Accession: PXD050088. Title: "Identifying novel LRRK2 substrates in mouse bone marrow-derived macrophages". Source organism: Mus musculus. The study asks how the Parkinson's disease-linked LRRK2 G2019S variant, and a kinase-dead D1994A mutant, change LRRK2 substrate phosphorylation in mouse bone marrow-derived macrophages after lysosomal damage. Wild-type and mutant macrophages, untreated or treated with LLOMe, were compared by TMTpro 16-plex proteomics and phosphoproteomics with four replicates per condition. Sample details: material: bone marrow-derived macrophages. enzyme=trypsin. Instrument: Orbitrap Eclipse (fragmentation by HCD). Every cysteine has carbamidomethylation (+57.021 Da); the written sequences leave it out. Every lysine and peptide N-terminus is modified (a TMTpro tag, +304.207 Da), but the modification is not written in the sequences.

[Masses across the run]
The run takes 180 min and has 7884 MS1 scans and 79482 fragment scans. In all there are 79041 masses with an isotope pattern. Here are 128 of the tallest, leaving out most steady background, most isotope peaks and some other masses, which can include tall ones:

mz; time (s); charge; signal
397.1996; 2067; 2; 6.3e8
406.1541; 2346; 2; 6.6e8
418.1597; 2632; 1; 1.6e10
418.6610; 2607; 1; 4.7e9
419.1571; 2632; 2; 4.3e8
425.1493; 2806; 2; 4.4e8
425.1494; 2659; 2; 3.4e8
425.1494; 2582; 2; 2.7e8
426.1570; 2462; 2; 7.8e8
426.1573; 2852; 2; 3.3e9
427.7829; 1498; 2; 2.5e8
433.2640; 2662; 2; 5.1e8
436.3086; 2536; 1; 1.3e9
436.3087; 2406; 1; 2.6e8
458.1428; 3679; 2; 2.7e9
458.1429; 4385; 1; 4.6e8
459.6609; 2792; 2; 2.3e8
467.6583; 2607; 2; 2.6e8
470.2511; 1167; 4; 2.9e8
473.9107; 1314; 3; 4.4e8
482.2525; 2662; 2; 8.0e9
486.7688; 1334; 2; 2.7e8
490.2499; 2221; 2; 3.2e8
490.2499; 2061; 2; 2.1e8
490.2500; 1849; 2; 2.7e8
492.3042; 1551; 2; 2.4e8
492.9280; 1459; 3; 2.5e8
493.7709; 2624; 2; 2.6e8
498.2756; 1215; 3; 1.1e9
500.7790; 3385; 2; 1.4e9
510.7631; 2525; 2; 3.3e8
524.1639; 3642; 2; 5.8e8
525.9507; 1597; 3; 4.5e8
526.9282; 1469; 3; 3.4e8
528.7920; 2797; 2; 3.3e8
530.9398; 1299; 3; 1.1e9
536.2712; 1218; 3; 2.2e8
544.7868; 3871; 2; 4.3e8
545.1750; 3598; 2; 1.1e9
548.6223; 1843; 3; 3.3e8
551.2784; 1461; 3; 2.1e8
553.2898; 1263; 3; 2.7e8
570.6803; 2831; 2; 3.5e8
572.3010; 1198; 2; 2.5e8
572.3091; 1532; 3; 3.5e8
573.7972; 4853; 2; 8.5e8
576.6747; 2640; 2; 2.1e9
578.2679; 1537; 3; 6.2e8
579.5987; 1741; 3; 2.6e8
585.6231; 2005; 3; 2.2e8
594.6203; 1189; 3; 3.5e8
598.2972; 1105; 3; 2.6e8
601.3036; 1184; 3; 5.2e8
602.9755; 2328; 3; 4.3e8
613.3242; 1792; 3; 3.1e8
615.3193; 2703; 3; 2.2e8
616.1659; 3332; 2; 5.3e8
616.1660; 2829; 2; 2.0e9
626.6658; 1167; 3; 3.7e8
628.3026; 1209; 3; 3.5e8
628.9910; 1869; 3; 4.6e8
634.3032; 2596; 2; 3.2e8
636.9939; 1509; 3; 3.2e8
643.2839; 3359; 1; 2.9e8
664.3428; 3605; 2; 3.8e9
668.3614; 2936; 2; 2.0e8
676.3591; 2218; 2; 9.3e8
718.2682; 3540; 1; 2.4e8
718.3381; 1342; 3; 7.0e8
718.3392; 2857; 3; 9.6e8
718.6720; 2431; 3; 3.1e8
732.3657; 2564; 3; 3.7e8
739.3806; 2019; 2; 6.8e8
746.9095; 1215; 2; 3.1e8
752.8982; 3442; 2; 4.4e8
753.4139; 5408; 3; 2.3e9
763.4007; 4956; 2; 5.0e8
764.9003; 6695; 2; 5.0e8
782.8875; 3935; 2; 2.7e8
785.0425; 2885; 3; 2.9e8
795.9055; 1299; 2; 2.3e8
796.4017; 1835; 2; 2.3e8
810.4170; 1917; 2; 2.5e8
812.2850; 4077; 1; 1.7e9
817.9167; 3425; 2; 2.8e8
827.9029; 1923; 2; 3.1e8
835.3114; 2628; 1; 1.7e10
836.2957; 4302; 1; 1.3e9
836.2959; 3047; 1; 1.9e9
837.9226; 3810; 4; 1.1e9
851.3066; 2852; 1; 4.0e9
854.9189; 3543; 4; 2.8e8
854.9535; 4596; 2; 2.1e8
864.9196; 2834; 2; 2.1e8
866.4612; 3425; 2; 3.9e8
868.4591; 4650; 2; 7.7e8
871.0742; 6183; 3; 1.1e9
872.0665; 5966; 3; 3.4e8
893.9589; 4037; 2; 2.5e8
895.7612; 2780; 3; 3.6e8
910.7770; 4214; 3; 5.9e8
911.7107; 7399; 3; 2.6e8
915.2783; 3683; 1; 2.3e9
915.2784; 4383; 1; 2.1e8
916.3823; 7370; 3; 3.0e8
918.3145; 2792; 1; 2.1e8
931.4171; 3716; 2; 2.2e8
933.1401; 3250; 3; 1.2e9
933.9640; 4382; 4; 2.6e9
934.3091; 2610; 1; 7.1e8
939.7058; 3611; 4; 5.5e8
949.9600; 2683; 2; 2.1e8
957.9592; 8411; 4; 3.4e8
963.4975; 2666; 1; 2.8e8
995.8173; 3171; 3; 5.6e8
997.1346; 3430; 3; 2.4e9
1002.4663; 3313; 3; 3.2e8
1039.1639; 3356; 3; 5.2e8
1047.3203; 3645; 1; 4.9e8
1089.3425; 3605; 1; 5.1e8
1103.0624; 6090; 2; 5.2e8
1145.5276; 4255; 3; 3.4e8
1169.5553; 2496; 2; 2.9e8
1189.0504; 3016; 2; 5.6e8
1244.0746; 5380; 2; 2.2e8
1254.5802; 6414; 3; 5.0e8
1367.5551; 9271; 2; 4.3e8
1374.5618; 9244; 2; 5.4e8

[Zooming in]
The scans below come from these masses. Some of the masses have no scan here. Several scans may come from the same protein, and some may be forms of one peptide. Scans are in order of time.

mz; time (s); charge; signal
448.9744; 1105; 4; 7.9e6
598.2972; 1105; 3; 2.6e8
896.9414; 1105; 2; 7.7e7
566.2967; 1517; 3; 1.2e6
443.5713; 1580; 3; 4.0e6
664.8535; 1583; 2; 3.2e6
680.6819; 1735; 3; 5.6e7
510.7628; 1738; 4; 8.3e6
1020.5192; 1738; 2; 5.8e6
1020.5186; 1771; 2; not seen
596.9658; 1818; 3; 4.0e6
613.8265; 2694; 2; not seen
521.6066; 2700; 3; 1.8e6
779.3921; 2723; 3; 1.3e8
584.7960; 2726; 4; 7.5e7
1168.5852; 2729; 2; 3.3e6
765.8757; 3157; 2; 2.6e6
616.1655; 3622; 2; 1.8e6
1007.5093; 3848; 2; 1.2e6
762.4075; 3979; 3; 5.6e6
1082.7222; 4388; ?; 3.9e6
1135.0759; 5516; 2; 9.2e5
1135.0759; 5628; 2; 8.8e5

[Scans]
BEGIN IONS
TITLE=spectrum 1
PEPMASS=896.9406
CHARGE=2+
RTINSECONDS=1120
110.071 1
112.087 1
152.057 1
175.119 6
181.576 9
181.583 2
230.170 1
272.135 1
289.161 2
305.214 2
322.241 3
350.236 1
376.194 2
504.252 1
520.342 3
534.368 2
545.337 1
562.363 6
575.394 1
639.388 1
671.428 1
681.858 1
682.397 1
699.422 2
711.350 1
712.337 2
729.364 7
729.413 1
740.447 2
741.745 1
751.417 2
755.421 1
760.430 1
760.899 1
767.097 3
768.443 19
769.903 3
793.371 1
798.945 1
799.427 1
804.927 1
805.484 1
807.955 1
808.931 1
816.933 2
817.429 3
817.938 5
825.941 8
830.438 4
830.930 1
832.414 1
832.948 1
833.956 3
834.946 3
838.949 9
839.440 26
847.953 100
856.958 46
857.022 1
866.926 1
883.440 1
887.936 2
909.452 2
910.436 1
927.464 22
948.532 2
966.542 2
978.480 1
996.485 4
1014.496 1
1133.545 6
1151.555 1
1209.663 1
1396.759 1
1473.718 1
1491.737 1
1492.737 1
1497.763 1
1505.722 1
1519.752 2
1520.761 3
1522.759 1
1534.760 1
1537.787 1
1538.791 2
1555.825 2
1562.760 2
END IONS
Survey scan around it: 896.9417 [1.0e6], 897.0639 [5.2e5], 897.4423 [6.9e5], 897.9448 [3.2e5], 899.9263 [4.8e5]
Shortlist: {"TRHS(+79.97)PTPQQSNR": 0.99}
Matched peaks: Imm-H 110.07, Imm-R-NH3 112.09, y1 175.12, y2-NH3 272.14, y2 289.16, tag ion 305.21, y3 376.19, y4 504.25, a2 534.37, b2-NH3 545.34, b2 562.36, a3 671.43, b3-NH3 682.40, b3 699.42, y6-H2O 711.35, y6-NH3 712.34, y6 729.36, b11-H3PO4++ 760.90, b4-H3PO4 768.44, precursor-H3PO4++ 847.95, precursor-H2O++ 887.94, y8-H2O 909.45, y8-NH3 910.44, y8 927.46, b6-H3PO4 966.54, y9-H3PO4 996.49, y10-H3PO4 1133.55

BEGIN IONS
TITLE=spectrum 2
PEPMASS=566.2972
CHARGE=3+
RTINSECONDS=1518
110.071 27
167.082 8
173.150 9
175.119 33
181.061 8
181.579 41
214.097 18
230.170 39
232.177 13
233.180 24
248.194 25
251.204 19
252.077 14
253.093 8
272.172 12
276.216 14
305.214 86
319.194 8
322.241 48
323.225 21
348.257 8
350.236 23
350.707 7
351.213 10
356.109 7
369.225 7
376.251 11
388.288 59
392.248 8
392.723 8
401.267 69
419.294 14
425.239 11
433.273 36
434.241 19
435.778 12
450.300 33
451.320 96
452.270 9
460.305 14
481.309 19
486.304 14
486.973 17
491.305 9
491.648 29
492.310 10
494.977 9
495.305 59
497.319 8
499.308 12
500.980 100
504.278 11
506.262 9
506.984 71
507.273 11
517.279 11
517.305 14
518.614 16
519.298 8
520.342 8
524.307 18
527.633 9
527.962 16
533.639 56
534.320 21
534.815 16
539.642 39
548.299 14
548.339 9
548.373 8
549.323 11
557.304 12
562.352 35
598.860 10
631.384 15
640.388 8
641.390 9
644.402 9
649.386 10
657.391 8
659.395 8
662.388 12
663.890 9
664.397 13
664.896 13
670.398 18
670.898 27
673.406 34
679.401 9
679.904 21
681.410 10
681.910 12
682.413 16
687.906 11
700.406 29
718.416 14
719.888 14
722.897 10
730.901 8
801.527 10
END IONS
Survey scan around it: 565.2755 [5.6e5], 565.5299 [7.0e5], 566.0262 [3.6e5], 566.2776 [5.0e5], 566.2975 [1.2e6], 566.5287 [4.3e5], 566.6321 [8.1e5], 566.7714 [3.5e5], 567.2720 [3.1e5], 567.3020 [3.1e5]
Shortlist: {"RTS(+79.97)S(+79.97)PPRK": 0.60, "RT(+79.97)SS(+79.97)PPRK": 0.30}
Matched peaks, taking the likeliest candidate: tag ion 305.21, y4++ 401.27, y5-H3PO4++ 435.78, y1 451.32, precursor-H3PO4+++ 533.64, b2 562.35, b3-H3PO4 631.38, y4 801.53

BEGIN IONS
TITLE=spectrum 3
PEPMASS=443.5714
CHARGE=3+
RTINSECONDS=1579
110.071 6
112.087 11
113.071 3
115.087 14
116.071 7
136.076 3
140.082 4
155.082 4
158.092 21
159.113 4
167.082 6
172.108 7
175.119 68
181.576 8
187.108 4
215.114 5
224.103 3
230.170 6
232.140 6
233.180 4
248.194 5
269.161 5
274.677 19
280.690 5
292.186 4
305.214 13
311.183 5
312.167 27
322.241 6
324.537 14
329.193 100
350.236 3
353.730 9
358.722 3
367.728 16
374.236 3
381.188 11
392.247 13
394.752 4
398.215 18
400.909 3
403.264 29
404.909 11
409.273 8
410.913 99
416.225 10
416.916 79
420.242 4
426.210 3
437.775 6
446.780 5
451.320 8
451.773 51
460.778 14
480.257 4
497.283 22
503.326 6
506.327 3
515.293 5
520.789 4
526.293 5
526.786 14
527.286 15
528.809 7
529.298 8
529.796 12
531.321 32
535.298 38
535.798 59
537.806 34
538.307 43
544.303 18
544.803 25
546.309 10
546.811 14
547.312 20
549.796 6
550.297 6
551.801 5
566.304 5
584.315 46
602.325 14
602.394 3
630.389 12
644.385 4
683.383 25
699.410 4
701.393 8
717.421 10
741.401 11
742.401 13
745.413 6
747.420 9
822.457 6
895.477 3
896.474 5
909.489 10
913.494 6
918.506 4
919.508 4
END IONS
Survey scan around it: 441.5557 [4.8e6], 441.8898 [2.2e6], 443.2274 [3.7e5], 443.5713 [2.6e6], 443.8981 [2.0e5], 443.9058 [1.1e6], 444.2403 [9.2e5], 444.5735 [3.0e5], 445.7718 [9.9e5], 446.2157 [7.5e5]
Shortlist: {"SRVSVS(+79.97)PGR": 0.95, "SRVS(+79.97)VSPGR": 0.05}
Matched peaks, taking the likeliest candidate: Imm-R-NH3 112.09, int PG 155.08, y1-NH3 158.09, int VS-CO 159.11, y1 175.12, int VS 187.11, y2-NH3 215.11, y2 232.14, b2++ 274.68, tag ion 305.21, y3-H2O 311.18, y3-NH3 312.17, y3 329.19, b4-H2O++ 358.72, b4++ 367.73, b1 392.25, y4-H3PO4 398.22, precursor-H3PO4+++ 410.91, y8-H3PO4++ 420.24, b6-H3PO4++ 451.77, y5-H3PO4 497.28, b8-H3PO4++ 528.81, b2-NH3 531.32, y6-H3PO4 584.32, b3-NH3 630.39, y7-H3PO4 683.38, b4-NH3 717.42

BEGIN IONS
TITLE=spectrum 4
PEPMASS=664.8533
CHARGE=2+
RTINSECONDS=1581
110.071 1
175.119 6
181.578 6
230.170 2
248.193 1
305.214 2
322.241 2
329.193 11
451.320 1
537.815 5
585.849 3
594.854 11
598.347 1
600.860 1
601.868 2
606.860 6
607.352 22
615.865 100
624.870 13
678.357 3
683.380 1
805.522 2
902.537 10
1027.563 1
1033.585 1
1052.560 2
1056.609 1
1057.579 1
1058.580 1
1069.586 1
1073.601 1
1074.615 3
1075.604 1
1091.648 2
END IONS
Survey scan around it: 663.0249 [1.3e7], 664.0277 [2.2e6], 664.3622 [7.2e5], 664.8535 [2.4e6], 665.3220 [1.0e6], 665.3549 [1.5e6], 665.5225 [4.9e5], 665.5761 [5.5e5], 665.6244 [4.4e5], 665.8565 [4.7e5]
Shortlist: {"SRVSVS(+79.97)PGR": 0.75, "SRVS(+79.97)VSPGR": 0.10}
Matched peaks, taking the likeliest candidate: y1 175.12, tag ion 305.21, y3 329.19, precursor-H3PO4++ 615.87, y7-H3PO4 683.38, b6-H3PO4 902.54, b8-H3PO4 1056.61

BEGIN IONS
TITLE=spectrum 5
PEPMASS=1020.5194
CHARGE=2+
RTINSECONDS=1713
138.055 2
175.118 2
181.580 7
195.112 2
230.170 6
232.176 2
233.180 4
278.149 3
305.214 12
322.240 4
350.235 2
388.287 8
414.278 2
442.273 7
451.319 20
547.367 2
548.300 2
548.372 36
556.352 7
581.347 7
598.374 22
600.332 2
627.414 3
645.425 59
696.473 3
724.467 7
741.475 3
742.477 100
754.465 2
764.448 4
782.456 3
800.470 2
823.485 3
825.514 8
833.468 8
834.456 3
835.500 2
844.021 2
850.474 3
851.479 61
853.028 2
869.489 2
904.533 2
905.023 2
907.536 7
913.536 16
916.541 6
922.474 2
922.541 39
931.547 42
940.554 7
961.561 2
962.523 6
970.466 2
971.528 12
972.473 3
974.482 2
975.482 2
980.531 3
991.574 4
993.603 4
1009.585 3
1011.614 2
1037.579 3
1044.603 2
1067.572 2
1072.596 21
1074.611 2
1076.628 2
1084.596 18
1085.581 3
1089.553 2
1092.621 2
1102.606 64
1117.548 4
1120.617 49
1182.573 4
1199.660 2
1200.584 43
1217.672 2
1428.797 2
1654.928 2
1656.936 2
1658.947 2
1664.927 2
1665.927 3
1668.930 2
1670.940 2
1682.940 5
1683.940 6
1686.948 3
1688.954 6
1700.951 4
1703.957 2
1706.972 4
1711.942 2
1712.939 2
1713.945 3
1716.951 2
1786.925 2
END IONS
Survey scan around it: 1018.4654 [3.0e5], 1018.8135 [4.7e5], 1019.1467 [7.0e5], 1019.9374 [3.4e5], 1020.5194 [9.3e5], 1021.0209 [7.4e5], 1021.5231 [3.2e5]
Shortlist: {"HRPSS(+79.97)PAT(+79.97)PPPK": 0.95}
Matched peaks: int PP 195.11, tag ion 305.21, a1 414.28, b1 442.27, y1 451.32, y2 548.37, b2-NH3 581.35, b2 598.37, y3-H2O 627.41, y3 645.43, y4-H2O 724.47, y4 742.48, a4 754.47, b4-H2O 764.45, b4 782.46, y5-H3PO4 825.51, b5-H3PO4 851.48, precursor-H3PO4++ 971.53, y7-H3PO4 993.60, a7 1089.55, b7 1117.55, b8-H3PO4 1200.58

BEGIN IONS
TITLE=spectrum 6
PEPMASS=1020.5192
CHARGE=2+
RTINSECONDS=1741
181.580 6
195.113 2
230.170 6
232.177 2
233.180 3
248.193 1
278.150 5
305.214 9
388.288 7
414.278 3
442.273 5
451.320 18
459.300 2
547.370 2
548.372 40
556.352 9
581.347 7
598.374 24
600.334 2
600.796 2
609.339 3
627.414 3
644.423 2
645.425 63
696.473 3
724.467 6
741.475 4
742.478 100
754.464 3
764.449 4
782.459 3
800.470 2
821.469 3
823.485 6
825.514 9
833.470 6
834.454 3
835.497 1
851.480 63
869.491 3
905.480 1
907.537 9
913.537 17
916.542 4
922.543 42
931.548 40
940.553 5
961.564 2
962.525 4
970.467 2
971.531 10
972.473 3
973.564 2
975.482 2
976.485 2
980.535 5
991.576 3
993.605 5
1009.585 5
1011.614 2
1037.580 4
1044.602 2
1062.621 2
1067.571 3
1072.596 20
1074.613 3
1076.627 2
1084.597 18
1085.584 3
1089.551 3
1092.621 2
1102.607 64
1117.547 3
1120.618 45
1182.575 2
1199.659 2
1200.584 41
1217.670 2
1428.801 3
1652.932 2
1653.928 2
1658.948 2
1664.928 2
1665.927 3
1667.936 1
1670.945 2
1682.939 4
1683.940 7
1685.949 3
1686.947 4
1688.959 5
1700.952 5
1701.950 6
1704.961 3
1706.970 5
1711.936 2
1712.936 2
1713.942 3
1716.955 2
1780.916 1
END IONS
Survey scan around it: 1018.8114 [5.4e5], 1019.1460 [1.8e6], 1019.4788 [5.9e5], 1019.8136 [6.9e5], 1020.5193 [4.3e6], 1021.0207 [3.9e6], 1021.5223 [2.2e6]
The same precursor as scan 5 and at about the same time. Recurring here: that scan's b1, b2, b4, b7, y1, y2, y3 and y4.
Shortlist: {"HRPSS(+79.97)PAT(+79.97)PPPK": 0.95}
Matched peaks: int PP 195.11, tag ion 305.21, a1 414.28, b1 442.27, y1 451.32, y2 548.37, b2-NH3 581.35, b2 598.37, b8-H3PO4++ 600.80, y3-H2O 627.41, y3 645.43, y4-H2O 724.47, y4 742.48, a4 754.46, b4-H2O 764.45, b4 782.46, y5-H3PO4 825.51, b5-H3PO4 851.48, y5-H2O 905.48, precursor-H3PO4++ 971.53, y7-H3PO4 993.61, a7 1089.55, b7 1117.55, b8-H3PO4 1200.58

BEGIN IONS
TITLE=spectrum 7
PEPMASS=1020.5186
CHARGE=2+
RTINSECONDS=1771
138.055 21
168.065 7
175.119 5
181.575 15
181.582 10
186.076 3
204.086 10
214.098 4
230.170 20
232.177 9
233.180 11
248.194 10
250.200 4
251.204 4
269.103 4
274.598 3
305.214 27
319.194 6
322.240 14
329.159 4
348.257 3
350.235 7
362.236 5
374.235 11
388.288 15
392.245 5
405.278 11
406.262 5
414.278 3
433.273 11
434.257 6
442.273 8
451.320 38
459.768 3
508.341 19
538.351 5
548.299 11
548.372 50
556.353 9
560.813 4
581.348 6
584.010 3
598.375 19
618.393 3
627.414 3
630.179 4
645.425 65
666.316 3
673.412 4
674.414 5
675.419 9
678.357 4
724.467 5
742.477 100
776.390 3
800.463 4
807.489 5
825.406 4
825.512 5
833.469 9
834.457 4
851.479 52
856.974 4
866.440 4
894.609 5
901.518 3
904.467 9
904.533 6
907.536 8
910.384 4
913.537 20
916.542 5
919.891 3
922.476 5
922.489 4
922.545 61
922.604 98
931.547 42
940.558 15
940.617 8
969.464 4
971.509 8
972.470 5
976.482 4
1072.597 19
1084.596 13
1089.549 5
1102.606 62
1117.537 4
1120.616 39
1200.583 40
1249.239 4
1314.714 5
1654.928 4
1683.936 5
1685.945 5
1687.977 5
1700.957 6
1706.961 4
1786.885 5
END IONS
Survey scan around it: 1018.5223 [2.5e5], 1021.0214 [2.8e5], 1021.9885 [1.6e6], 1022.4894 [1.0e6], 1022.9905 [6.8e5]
Same precursor as scan 6 and at about the same time. Shared peaks include scan 6's b1, b2, b7, y1, y2, y3 and y4.
Shortlist: {"HRPSS(+79.97)PAT(+79.97)PPPK": 0.70, "HRPS(+79.97)SPAT(+79.97)PPPK": 0.30}
Matched peaks, taking the likeliest candidate: tag ion 305.21, a1 414.28, b1 442.27, y1 451.32, y2 548.37, b2-NH3 581.35, b2 598.38, y3-H2O 627.41, y3 645.43, y4-H2O 724.47, y4 742.48, y5-H3PO4 825.51, b5-H3PO4 851.48, a7 1089.55, b7 1117.54, b8-H3PO4 1200.58

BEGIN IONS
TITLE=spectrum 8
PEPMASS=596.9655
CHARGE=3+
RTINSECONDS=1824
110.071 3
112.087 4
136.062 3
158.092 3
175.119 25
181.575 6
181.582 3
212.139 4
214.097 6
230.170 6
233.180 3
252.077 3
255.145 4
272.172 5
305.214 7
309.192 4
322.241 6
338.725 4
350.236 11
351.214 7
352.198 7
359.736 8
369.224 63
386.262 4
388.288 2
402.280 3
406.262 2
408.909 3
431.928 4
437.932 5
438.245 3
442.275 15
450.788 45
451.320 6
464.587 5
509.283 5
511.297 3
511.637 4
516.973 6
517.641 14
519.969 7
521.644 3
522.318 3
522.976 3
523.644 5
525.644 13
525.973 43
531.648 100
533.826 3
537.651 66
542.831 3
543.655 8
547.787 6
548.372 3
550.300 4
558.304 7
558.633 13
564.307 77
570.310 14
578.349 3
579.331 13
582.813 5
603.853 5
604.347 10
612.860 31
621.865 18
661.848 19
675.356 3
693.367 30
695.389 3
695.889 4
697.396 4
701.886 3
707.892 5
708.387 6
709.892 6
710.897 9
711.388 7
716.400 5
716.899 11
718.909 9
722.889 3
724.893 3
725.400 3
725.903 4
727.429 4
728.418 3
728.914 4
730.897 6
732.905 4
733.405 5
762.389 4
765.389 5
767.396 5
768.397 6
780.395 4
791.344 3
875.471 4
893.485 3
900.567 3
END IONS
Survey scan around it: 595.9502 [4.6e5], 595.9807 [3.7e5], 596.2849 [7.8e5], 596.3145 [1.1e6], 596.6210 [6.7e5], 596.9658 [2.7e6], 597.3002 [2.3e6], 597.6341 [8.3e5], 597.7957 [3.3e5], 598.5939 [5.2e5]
Shortlist: {"TRRLS(+79.97)PSAS(+79.97)PPR": 0.90, "T(+79.97)RRLSPSAS(+79.97)PPR": 0.05}
Matched peaks, taking the likeliest candidate: Imm-R-NH3 112.09, y1-NH3 158.09, y1 175.12, y2-NH3 255.15, y2 272.17, tag ion 305.21, y3-H2O 351.21, y3-NH3 352.20, b3++ 359.74, y3 369.22, b1 406.26, y4-H3PO4 438.25, b5-H3PO4++ 450.79, y5-H3PO4 509.28, b7-H3PO4++ 542.83, precursor-H3PO4+++ 564.31, b8-H3PO4++ 578.35, b7-H2O++ 582.81, b9-H3PO4++ 661.85, y7-H3PO4 693.37, y7 791.34, b5-H3PO4 900.57

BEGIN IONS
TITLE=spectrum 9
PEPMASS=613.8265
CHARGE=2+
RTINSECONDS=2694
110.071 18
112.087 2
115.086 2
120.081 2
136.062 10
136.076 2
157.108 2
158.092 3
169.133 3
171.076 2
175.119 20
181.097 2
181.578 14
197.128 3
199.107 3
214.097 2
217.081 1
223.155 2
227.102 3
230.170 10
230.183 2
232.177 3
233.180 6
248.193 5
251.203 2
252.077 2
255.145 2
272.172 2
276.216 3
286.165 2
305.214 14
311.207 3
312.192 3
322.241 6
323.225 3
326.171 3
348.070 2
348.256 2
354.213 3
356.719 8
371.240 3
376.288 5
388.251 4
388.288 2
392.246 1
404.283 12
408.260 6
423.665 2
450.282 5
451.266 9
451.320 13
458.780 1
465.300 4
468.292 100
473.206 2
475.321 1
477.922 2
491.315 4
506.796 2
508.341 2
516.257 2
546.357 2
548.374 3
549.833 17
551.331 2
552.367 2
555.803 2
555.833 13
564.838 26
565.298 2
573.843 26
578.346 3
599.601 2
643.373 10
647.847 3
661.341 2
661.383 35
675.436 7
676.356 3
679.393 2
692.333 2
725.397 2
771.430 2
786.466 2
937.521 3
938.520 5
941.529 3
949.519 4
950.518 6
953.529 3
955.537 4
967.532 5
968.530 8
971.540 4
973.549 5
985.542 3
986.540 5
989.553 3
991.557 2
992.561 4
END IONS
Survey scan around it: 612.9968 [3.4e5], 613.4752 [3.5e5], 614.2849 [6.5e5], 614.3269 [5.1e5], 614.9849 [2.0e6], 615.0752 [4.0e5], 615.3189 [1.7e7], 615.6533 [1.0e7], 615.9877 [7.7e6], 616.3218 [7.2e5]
Shortlist: {"VSST(+79.97)PPVR": 0.99}
Matched peaks: Imm-R-NH3 112.09, y1-H2O 157.11, y1-NH3 158.09, y1 175.12, tag ion 305.21, y3-NH3 354.21, y3 371.24, a1 376.29, b1 404.28, y4-H2O 450.28, y4-NH3 451.27, y4 468.29, b2 491.32, y5-H3PO4 551.33, precursor-H3PO4++ 564.84, b3 578.35, b4-H3PO4 661.38, y7-H3PO4 725.40

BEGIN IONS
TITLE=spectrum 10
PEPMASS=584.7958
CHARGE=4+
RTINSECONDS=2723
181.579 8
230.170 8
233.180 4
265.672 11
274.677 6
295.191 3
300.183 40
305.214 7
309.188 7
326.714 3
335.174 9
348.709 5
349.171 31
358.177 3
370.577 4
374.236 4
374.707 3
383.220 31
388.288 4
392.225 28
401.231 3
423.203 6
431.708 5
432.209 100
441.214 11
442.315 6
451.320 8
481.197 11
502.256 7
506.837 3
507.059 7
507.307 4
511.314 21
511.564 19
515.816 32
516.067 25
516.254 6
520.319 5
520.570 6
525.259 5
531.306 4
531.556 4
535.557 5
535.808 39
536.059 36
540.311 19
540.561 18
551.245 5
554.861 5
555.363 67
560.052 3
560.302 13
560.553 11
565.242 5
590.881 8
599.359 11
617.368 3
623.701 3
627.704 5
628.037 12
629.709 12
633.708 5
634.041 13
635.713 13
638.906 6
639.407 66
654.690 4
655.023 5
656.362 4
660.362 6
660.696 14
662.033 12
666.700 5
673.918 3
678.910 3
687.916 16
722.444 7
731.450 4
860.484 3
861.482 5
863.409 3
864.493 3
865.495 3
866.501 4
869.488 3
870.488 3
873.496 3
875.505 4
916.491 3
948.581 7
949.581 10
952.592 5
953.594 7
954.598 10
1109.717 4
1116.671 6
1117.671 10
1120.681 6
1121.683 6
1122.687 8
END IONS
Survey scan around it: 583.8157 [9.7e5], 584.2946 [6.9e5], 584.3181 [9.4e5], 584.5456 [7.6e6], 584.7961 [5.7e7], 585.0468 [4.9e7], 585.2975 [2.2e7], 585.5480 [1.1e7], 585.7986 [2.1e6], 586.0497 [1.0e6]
Shortlist: {"S(+79.97)RS(+79.97)PS(+79.97)PAPEKK": 0.95}
Matched peaks: b2-H3PO4++ 265.67, tag ion 305.21, b3-H3PO4++ 349.17, y4+++ 370.58, y2++ 442.32, y1 451.32, b5-H3PO4++ 481.20, y3++ 506.84, y4++ 555.36, precursor-H3PO4++++ 560.30, precursor-H3PO4++++ iso1 560.55, b7-H3PO4++ 565.24, y5++ 590.88, y6++ 639.41, y7-H3PO4++ 673.92, y8-H3PO4++ 722.44, y4 1109.72

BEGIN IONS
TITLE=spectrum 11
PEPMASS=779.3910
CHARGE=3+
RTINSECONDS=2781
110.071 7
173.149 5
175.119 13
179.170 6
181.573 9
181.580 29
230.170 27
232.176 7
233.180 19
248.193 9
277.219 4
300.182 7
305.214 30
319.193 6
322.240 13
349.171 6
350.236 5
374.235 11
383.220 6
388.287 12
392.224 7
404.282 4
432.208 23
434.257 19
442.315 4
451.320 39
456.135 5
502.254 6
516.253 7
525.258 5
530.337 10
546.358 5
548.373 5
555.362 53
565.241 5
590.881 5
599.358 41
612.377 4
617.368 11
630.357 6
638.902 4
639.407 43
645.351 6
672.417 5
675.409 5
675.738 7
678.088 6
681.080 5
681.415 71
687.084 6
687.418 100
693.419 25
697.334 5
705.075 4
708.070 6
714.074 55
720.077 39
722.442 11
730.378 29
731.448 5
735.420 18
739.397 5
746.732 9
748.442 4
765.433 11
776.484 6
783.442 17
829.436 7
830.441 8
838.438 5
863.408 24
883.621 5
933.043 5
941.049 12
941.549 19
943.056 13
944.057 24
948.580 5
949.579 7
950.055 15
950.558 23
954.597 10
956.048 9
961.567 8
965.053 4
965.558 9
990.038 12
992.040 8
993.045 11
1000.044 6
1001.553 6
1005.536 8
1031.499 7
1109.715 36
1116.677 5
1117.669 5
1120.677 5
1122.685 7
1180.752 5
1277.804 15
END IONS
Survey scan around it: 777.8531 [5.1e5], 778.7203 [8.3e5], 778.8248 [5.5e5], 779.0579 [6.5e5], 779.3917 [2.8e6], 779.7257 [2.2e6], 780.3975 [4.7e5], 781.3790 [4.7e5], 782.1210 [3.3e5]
Same neutral mass as scan 10, at another charge. The peaks in common include scan 10's y1, y2++, y4, y4++, y5++ and y6++.
Shortlist: {"S(+79.97)RS(+79.97)PS(+79.97)PAPEKK": 0.90}
Matched peaks: tag ion 305.21, b3-H3PO4++ 349.17, y2++ 442.32, y1 451.32, b2-H3PO4 530.34, y4-H2O++ 546.36, y4++ 555.36, b7-H3PO4++ 565.24, y5++ 590.88, y6++ 639.41, b3-H3PO4 697.33, y8-H3PO4++ 722.44, precursor-H3PO4+++ 746.73, y2 883.62, y4 1109.72, y5 1180.75, y6 1277.80

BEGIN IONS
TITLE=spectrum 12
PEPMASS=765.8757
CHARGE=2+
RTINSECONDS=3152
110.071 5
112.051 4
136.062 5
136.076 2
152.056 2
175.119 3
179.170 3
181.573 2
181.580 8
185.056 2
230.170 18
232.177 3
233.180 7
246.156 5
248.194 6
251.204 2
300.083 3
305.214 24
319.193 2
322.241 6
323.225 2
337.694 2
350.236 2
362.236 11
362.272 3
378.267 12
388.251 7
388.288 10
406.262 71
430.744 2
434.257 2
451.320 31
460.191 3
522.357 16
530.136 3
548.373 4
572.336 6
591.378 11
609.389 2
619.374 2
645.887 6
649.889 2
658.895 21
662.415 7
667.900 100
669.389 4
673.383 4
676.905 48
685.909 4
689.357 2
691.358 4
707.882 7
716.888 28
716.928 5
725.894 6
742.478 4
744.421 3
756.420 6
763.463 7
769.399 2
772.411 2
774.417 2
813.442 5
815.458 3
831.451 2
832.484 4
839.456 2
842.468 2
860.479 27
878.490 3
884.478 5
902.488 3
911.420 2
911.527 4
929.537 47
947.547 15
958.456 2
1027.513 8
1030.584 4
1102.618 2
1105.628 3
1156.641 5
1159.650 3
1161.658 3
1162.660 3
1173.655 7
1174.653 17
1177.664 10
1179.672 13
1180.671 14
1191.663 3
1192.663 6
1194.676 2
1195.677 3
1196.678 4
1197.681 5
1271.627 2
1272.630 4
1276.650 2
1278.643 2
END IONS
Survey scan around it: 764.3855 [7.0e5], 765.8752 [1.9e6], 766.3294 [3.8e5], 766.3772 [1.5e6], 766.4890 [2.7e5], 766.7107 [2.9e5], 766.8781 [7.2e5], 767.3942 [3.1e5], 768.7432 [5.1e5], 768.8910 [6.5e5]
Shortlist: {"TPS(+79.97)TAS(+79.97)AK": 0.75, "T(+79.97)PSTAS(+79.97)AK": 0.20}
Matched peaks, taking the likeliest candidate: tag ion 305.21, a1 378.27, b1 406.26, y1 451.32, y2 522.36, b3-H3PO4 572.34, y3-H3PO4 591.38, y4-H3PO4 662.42, b4-H3PO4 673.38, y3 689.36, precursor-H3PO4++ 716.89, b5-H3PO4 744.42, y5-H3PO4 763.46, b6-H3PO4 911.42, y7-H3PO4 1027.51

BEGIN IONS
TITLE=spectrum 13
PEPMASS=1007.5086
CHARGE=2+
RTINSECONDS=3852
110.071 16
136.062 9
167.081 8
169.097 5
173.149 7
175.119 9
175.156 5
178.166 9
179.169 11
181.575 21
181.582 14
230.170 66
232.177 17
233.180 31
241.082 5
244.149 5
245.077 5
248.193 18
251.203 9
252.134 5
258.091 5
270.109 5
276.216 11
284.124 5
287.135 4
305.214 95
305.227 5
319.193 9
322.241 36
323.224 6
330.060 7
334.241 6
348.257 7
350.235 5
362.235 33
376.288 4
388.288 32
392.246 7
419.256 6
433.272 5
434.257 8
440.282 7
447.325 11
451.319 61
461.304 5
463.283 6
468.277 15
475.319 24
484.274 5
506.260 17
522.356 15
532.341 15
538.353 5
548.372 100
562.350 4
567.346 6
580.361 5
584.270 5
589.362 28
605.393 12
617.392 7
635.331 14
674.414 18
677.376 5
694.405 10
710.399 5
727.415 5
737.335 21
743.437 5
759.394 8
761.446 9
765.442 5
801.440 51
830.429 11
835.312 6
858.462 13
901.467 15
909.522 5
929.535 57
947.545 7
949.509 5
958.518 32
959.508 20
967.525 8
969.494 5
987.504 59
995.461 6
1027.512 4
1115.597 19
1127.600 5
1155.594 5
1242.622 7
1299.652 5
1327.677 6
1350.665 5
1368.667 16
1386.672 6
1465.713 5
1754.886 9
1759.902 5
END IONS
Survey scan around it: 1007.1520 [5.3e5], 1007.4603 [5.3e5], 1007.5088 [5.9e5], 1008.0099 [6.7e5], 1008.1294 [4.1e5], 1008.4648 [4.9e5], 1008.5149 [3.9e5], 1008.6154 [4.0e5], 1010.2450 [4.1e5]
Shortlist: {"GLGGPDGEPASGS(+79.97)PK": 0.99}
Matched peaks: int PA 169.10, int GPD 270.11, int GEP 284.12, tag ion 305.21, a1 334.24, b1 362.24, a2 447.33, y1 451.32, b2 475.32, b3 532.34, y2 548.37, b4 589.36, y3-H3PO4 617.39, y4-H3PO4 674.41, y5-H3PO4 761.45, b6 801.44, b7 858.46, y7-H3PO4 929.54, precursor-H3PO4++ 958.52, a8 959.51, b8-H2O 969.49, b8 987.50, y7 1027.51, y9-H3PO4 1115.60, a10 1127.60, b10 1155.59, b11 1242.62, b12 1299.65, y11-H3PO4 1327.68, b13-H3PO4 1368.67, b14-H3PO4 1465.71

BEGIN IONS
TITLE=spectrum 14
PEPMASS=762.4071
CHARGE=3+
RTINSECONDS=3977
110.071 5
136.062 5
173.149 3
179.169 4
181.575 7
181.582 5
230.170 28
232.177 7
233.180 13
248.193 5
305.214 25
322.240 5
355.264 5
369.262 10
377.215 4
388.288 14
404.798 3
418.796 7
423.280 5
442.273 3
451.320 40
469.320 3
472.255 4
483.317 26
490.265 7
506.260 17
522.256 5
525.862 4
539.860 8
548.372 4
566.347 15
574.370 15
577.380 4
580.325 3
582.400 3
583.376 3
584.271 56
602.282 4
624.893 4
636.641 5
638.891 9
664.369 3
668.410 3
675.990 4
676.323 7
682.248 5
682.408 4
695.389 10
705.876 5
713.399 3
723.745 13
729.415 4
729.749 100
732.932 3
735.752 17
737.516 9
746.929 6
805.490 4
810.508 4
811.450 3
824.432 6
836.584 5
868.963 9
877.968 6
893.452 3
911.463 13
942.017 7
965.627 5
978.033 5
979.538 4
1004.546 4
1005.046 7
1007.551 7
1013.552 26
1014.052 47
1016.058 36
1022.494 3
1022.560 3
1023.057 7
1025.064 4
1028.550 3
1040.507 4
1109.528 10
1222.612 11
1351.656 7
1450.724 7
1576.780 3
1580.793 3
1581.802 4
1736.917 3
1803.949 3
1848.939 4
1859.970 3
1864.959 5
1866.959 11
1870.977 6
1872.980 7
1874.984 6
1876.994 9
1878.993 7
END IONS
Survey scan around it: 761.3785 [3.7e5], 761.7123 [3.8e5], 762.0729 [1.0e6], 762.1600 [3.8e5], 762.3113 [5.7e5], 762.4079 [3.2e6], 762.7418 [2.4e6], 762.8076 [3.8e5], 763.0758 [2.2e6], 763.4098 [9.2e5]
Shortlist: {"KVELS(+79.97)ESEEDK": 0.99}
Matched peaks: tag ion 305.21, b1++ 369.26, b2++ 418.80, y1 451.32, b3++ 483.32, b4++ 539.86, y2 566.35, b5-H3PO4++ 574.37, b6-H3PO4++ 638.89, b7-H3PO4++ 682.41, y3 695.39, precursor-H3PO4+++ 729.75, b1 737.52, b8-H3PO4++ 746.93, b9-H3PO4++ 811.45, y4 824.43, b2 836.58, b10-H3PO4++ 868.96, y5-H2O 893.45, y5 911.46, b3 965.63, y6-H2O 1022.49, y6 1040.51, y7-H3PO4 1109.53, y8-H3PO4 1222.61, y9-H3PO4 1351.66, y10-H3PO4 1450.72, b10-H3PO4 1736.92

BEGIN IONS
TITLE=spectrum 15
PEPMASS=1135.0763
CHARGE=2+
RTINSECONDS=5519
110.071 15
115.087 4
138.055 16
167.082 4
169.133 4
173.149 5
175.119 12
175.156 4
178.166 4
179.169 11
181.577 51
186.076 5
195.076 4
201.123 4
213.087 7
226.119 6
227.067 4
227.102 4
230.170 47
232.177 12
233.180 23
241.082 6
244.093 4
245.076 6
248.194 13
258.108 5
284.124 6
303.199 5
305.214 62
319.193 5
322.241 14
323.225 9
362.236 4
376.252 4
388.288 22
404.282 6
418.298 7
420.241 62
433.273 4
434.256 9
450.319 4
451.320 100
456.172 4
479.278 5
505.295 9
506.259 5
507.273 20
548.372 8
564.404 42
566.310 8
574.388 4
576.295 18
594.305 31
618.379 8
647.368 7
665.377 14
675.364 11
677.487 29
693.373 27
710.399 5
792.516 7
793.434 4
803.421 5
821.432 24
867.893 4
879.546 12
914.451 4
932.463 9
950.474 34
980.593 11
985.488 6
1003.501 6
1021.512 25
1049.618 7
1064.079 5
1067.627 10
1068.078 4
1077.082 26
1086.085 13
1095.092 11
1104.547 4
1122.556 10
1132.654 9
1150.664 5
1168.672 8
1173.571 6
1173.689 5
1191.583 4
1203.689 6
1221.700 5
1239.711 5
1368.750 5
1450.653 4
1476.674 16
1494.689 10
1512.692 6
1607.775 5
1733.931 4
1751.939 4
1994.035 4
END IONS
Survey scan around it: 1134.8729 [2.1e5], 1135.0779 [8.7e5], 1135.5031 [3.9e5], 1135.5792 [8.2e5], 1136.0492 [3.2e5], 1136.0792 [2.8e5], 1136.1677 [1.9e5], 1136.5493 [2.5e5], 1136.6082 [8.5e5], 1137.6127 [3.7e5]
Shortlist: {"DSSVQEATS(+79.97)TSDILK": 0.70, "DSSVQEAT(+79.97)STSDILK": 0.25}
Matched peaks, taking the likeliest candidate: int QE 258.11, tag ion 305.21, b1 420.24, y1 451.32, a2 479.28, b2 507.27, y2 564.40, a3 566.31, b3-H2O 576.30, b3 594.31, a4 665.38, b4-H2O 675.36, y3 677.49, b4 693.37, y4 792.52, a5 793.43, b5-H2O 803.42, b5 821.43, y5 879.55, b6-H2O 932.46, b6 950.47, y6 980.59, b7-H2O 1003.50, b7 1021.51, y7-H3PO4 1049.62, precursor-H3PO4++ 1086.09, b8-H2O 1104.55, b8 1122.56, y8-H3PO4 1150.66, b9-H3PO4 1191.58, y9-H3PO4 1221.70, b12-H3PO4 1494.69, b13-H3PO4 1607.78, y14-H3PO4 1751.94

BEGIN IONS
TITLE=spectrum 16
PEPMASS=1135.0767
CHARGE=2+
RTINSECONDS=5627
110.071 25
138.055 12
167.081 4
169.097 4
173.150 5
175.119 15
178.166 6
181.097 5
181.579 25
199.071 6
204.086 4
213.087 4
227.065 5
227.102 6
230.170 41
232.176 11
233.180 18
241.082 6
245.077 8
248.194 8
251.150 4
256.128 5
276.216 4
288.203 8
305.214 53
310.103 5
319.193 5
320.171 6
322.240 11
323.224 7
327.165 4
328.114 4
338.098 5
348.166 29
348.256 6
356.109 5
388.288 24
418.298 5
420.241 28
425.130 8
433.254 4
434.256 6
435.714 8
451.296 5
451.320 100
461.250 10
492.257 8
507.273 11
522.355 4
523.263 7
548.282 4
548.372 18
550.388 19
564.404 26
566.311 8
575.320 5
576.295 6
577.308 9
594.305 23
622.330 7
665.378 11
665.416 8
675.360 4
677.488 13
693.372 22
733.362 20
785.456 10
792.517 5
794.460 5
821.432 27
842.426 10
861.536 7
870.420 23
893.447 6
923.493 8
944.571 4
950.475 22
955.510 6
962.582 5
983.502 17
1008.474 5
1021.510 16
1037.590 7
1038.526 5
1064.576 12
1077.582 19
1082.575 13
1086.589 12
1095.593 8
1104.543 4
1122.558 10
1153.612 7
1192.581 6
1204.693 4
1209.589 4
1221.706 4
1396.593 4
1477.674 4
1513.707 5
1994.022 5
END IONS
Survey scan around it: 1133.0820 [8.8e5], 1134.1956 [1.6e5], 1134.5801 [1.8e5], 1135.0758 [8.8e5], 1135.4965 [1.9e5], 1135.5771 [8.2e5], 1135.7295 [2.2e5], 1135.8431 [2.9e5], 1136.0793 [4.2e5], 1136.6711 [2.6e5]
Shortlist: {"DSSVQEATSTS(+79.97)DILK": 0.90, "DSSVQEATST(+79.97)SDILK": 0.10}
Matched peaks, taking the likeliest candidate: tag ion 305.21, b1 420.24, y1 451.32, b2 507.27, y2 564.40, a3 566.31, b3-H2O 576.30, b3 594.31, a4 665.38, b4-H2O 675.36, y3 677.49, b4 693.37, y4 792.52, b5 821.43, y5-H3PO4 861.54, b6 950.48, y6-H3PO4 962.58, b7 1021.51, b8-H2O 1104.54, b8 1122.56, b9 1209.59, y9-H3PO4 1221.71

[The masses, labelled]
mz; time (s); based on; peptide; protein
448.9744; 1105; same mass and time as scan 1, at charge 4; TRHS(+79.97)PTPQQSNR; Srrm1
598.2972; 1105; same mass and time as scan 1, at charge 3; TRHS(+79.97)PTPQQSNR; Srrm1
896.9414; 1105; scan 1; TRHS(+79.97)PTPQQSNR; Srrm1
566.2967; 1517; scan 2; RTS(+79.97)S(+79.97)PPRK (site uncertain); Srrm1
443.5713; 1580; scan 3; SRVSVS(+79.97)PGR (site uncertain); Srrm1
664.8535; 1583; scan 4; SRVSVS(+79.97)PGR (site uncertain); Srrm1
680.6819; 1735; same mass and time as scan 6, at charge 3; HRPSS(+79.97)PAT(+79.97)PPPK; Srrm1
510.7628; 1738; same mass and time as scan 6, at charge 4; HRPSS(+79.97)PAT(+79.97)PPPK; Srrm1
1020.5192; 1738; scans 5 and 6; HRPSS(+79.97)PAT(+79.97)PPPK; Srrm1
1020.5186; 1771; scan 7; HRPSS(+79.97)PAT(+79.97)PPPK (site uncertain); Srrm1
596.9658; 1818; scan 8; TRRLS(+79.97)PSAS(+79.97)PPR (site uncertain); Srrm1
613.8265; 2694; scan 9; VSST(+79.97)PPVR; Pcnx3
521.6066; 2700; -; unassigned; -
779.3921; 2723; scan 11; S(+79.97)RS(+79.97)PS(+79.97)PAPEKK; Srrm1
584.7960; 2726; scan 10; S(+79.97)RS(+79.97)PS(+79.97)PAPEKK; Srrm1
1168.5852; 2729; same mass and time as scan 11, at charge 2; S(+79.97)RS(+79.97)PS(+79.97)PAPEKK; Srrm1
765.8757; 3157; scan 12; TPS(+79.97)TAS(+79.97)AK (site uncertain); Pcnx3
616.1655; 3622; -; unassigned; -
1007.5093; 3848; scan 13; GLGGPDGEPASGS(+79.97)PK; Pcnx3
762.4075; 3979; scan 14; KVELS(+79.97)ESEEDK; Srrm1
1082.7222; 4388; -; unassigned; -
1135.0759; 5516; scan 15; DSSVQEATS(+79.97)TSDILK (site uncertain); Srrm1
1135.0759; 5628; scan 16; DSSVQEATSTS(+79.97)DILK (site uncertain); Srrm1

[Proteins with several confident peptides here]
- Scans 1, 2, 3, 4, 5, 6, 7, 8, 10, 11, 14, 15 and 16: 8 peptides of Serine/arginine repetitive matrix protein 1 (Srrm1, Q52KI8). These scans cover residues 207-217, 232-246, 375-394, 397-420, 424-432 and 457-467 of its 946 residues.
- Scans 9, 12 and 13: 3 peptides of Pecanex-like protein 3 (Pcnx3, Q8VI59). These scans cover residues 126-133, 491-498 and 1943-1957 of its 2028 residues.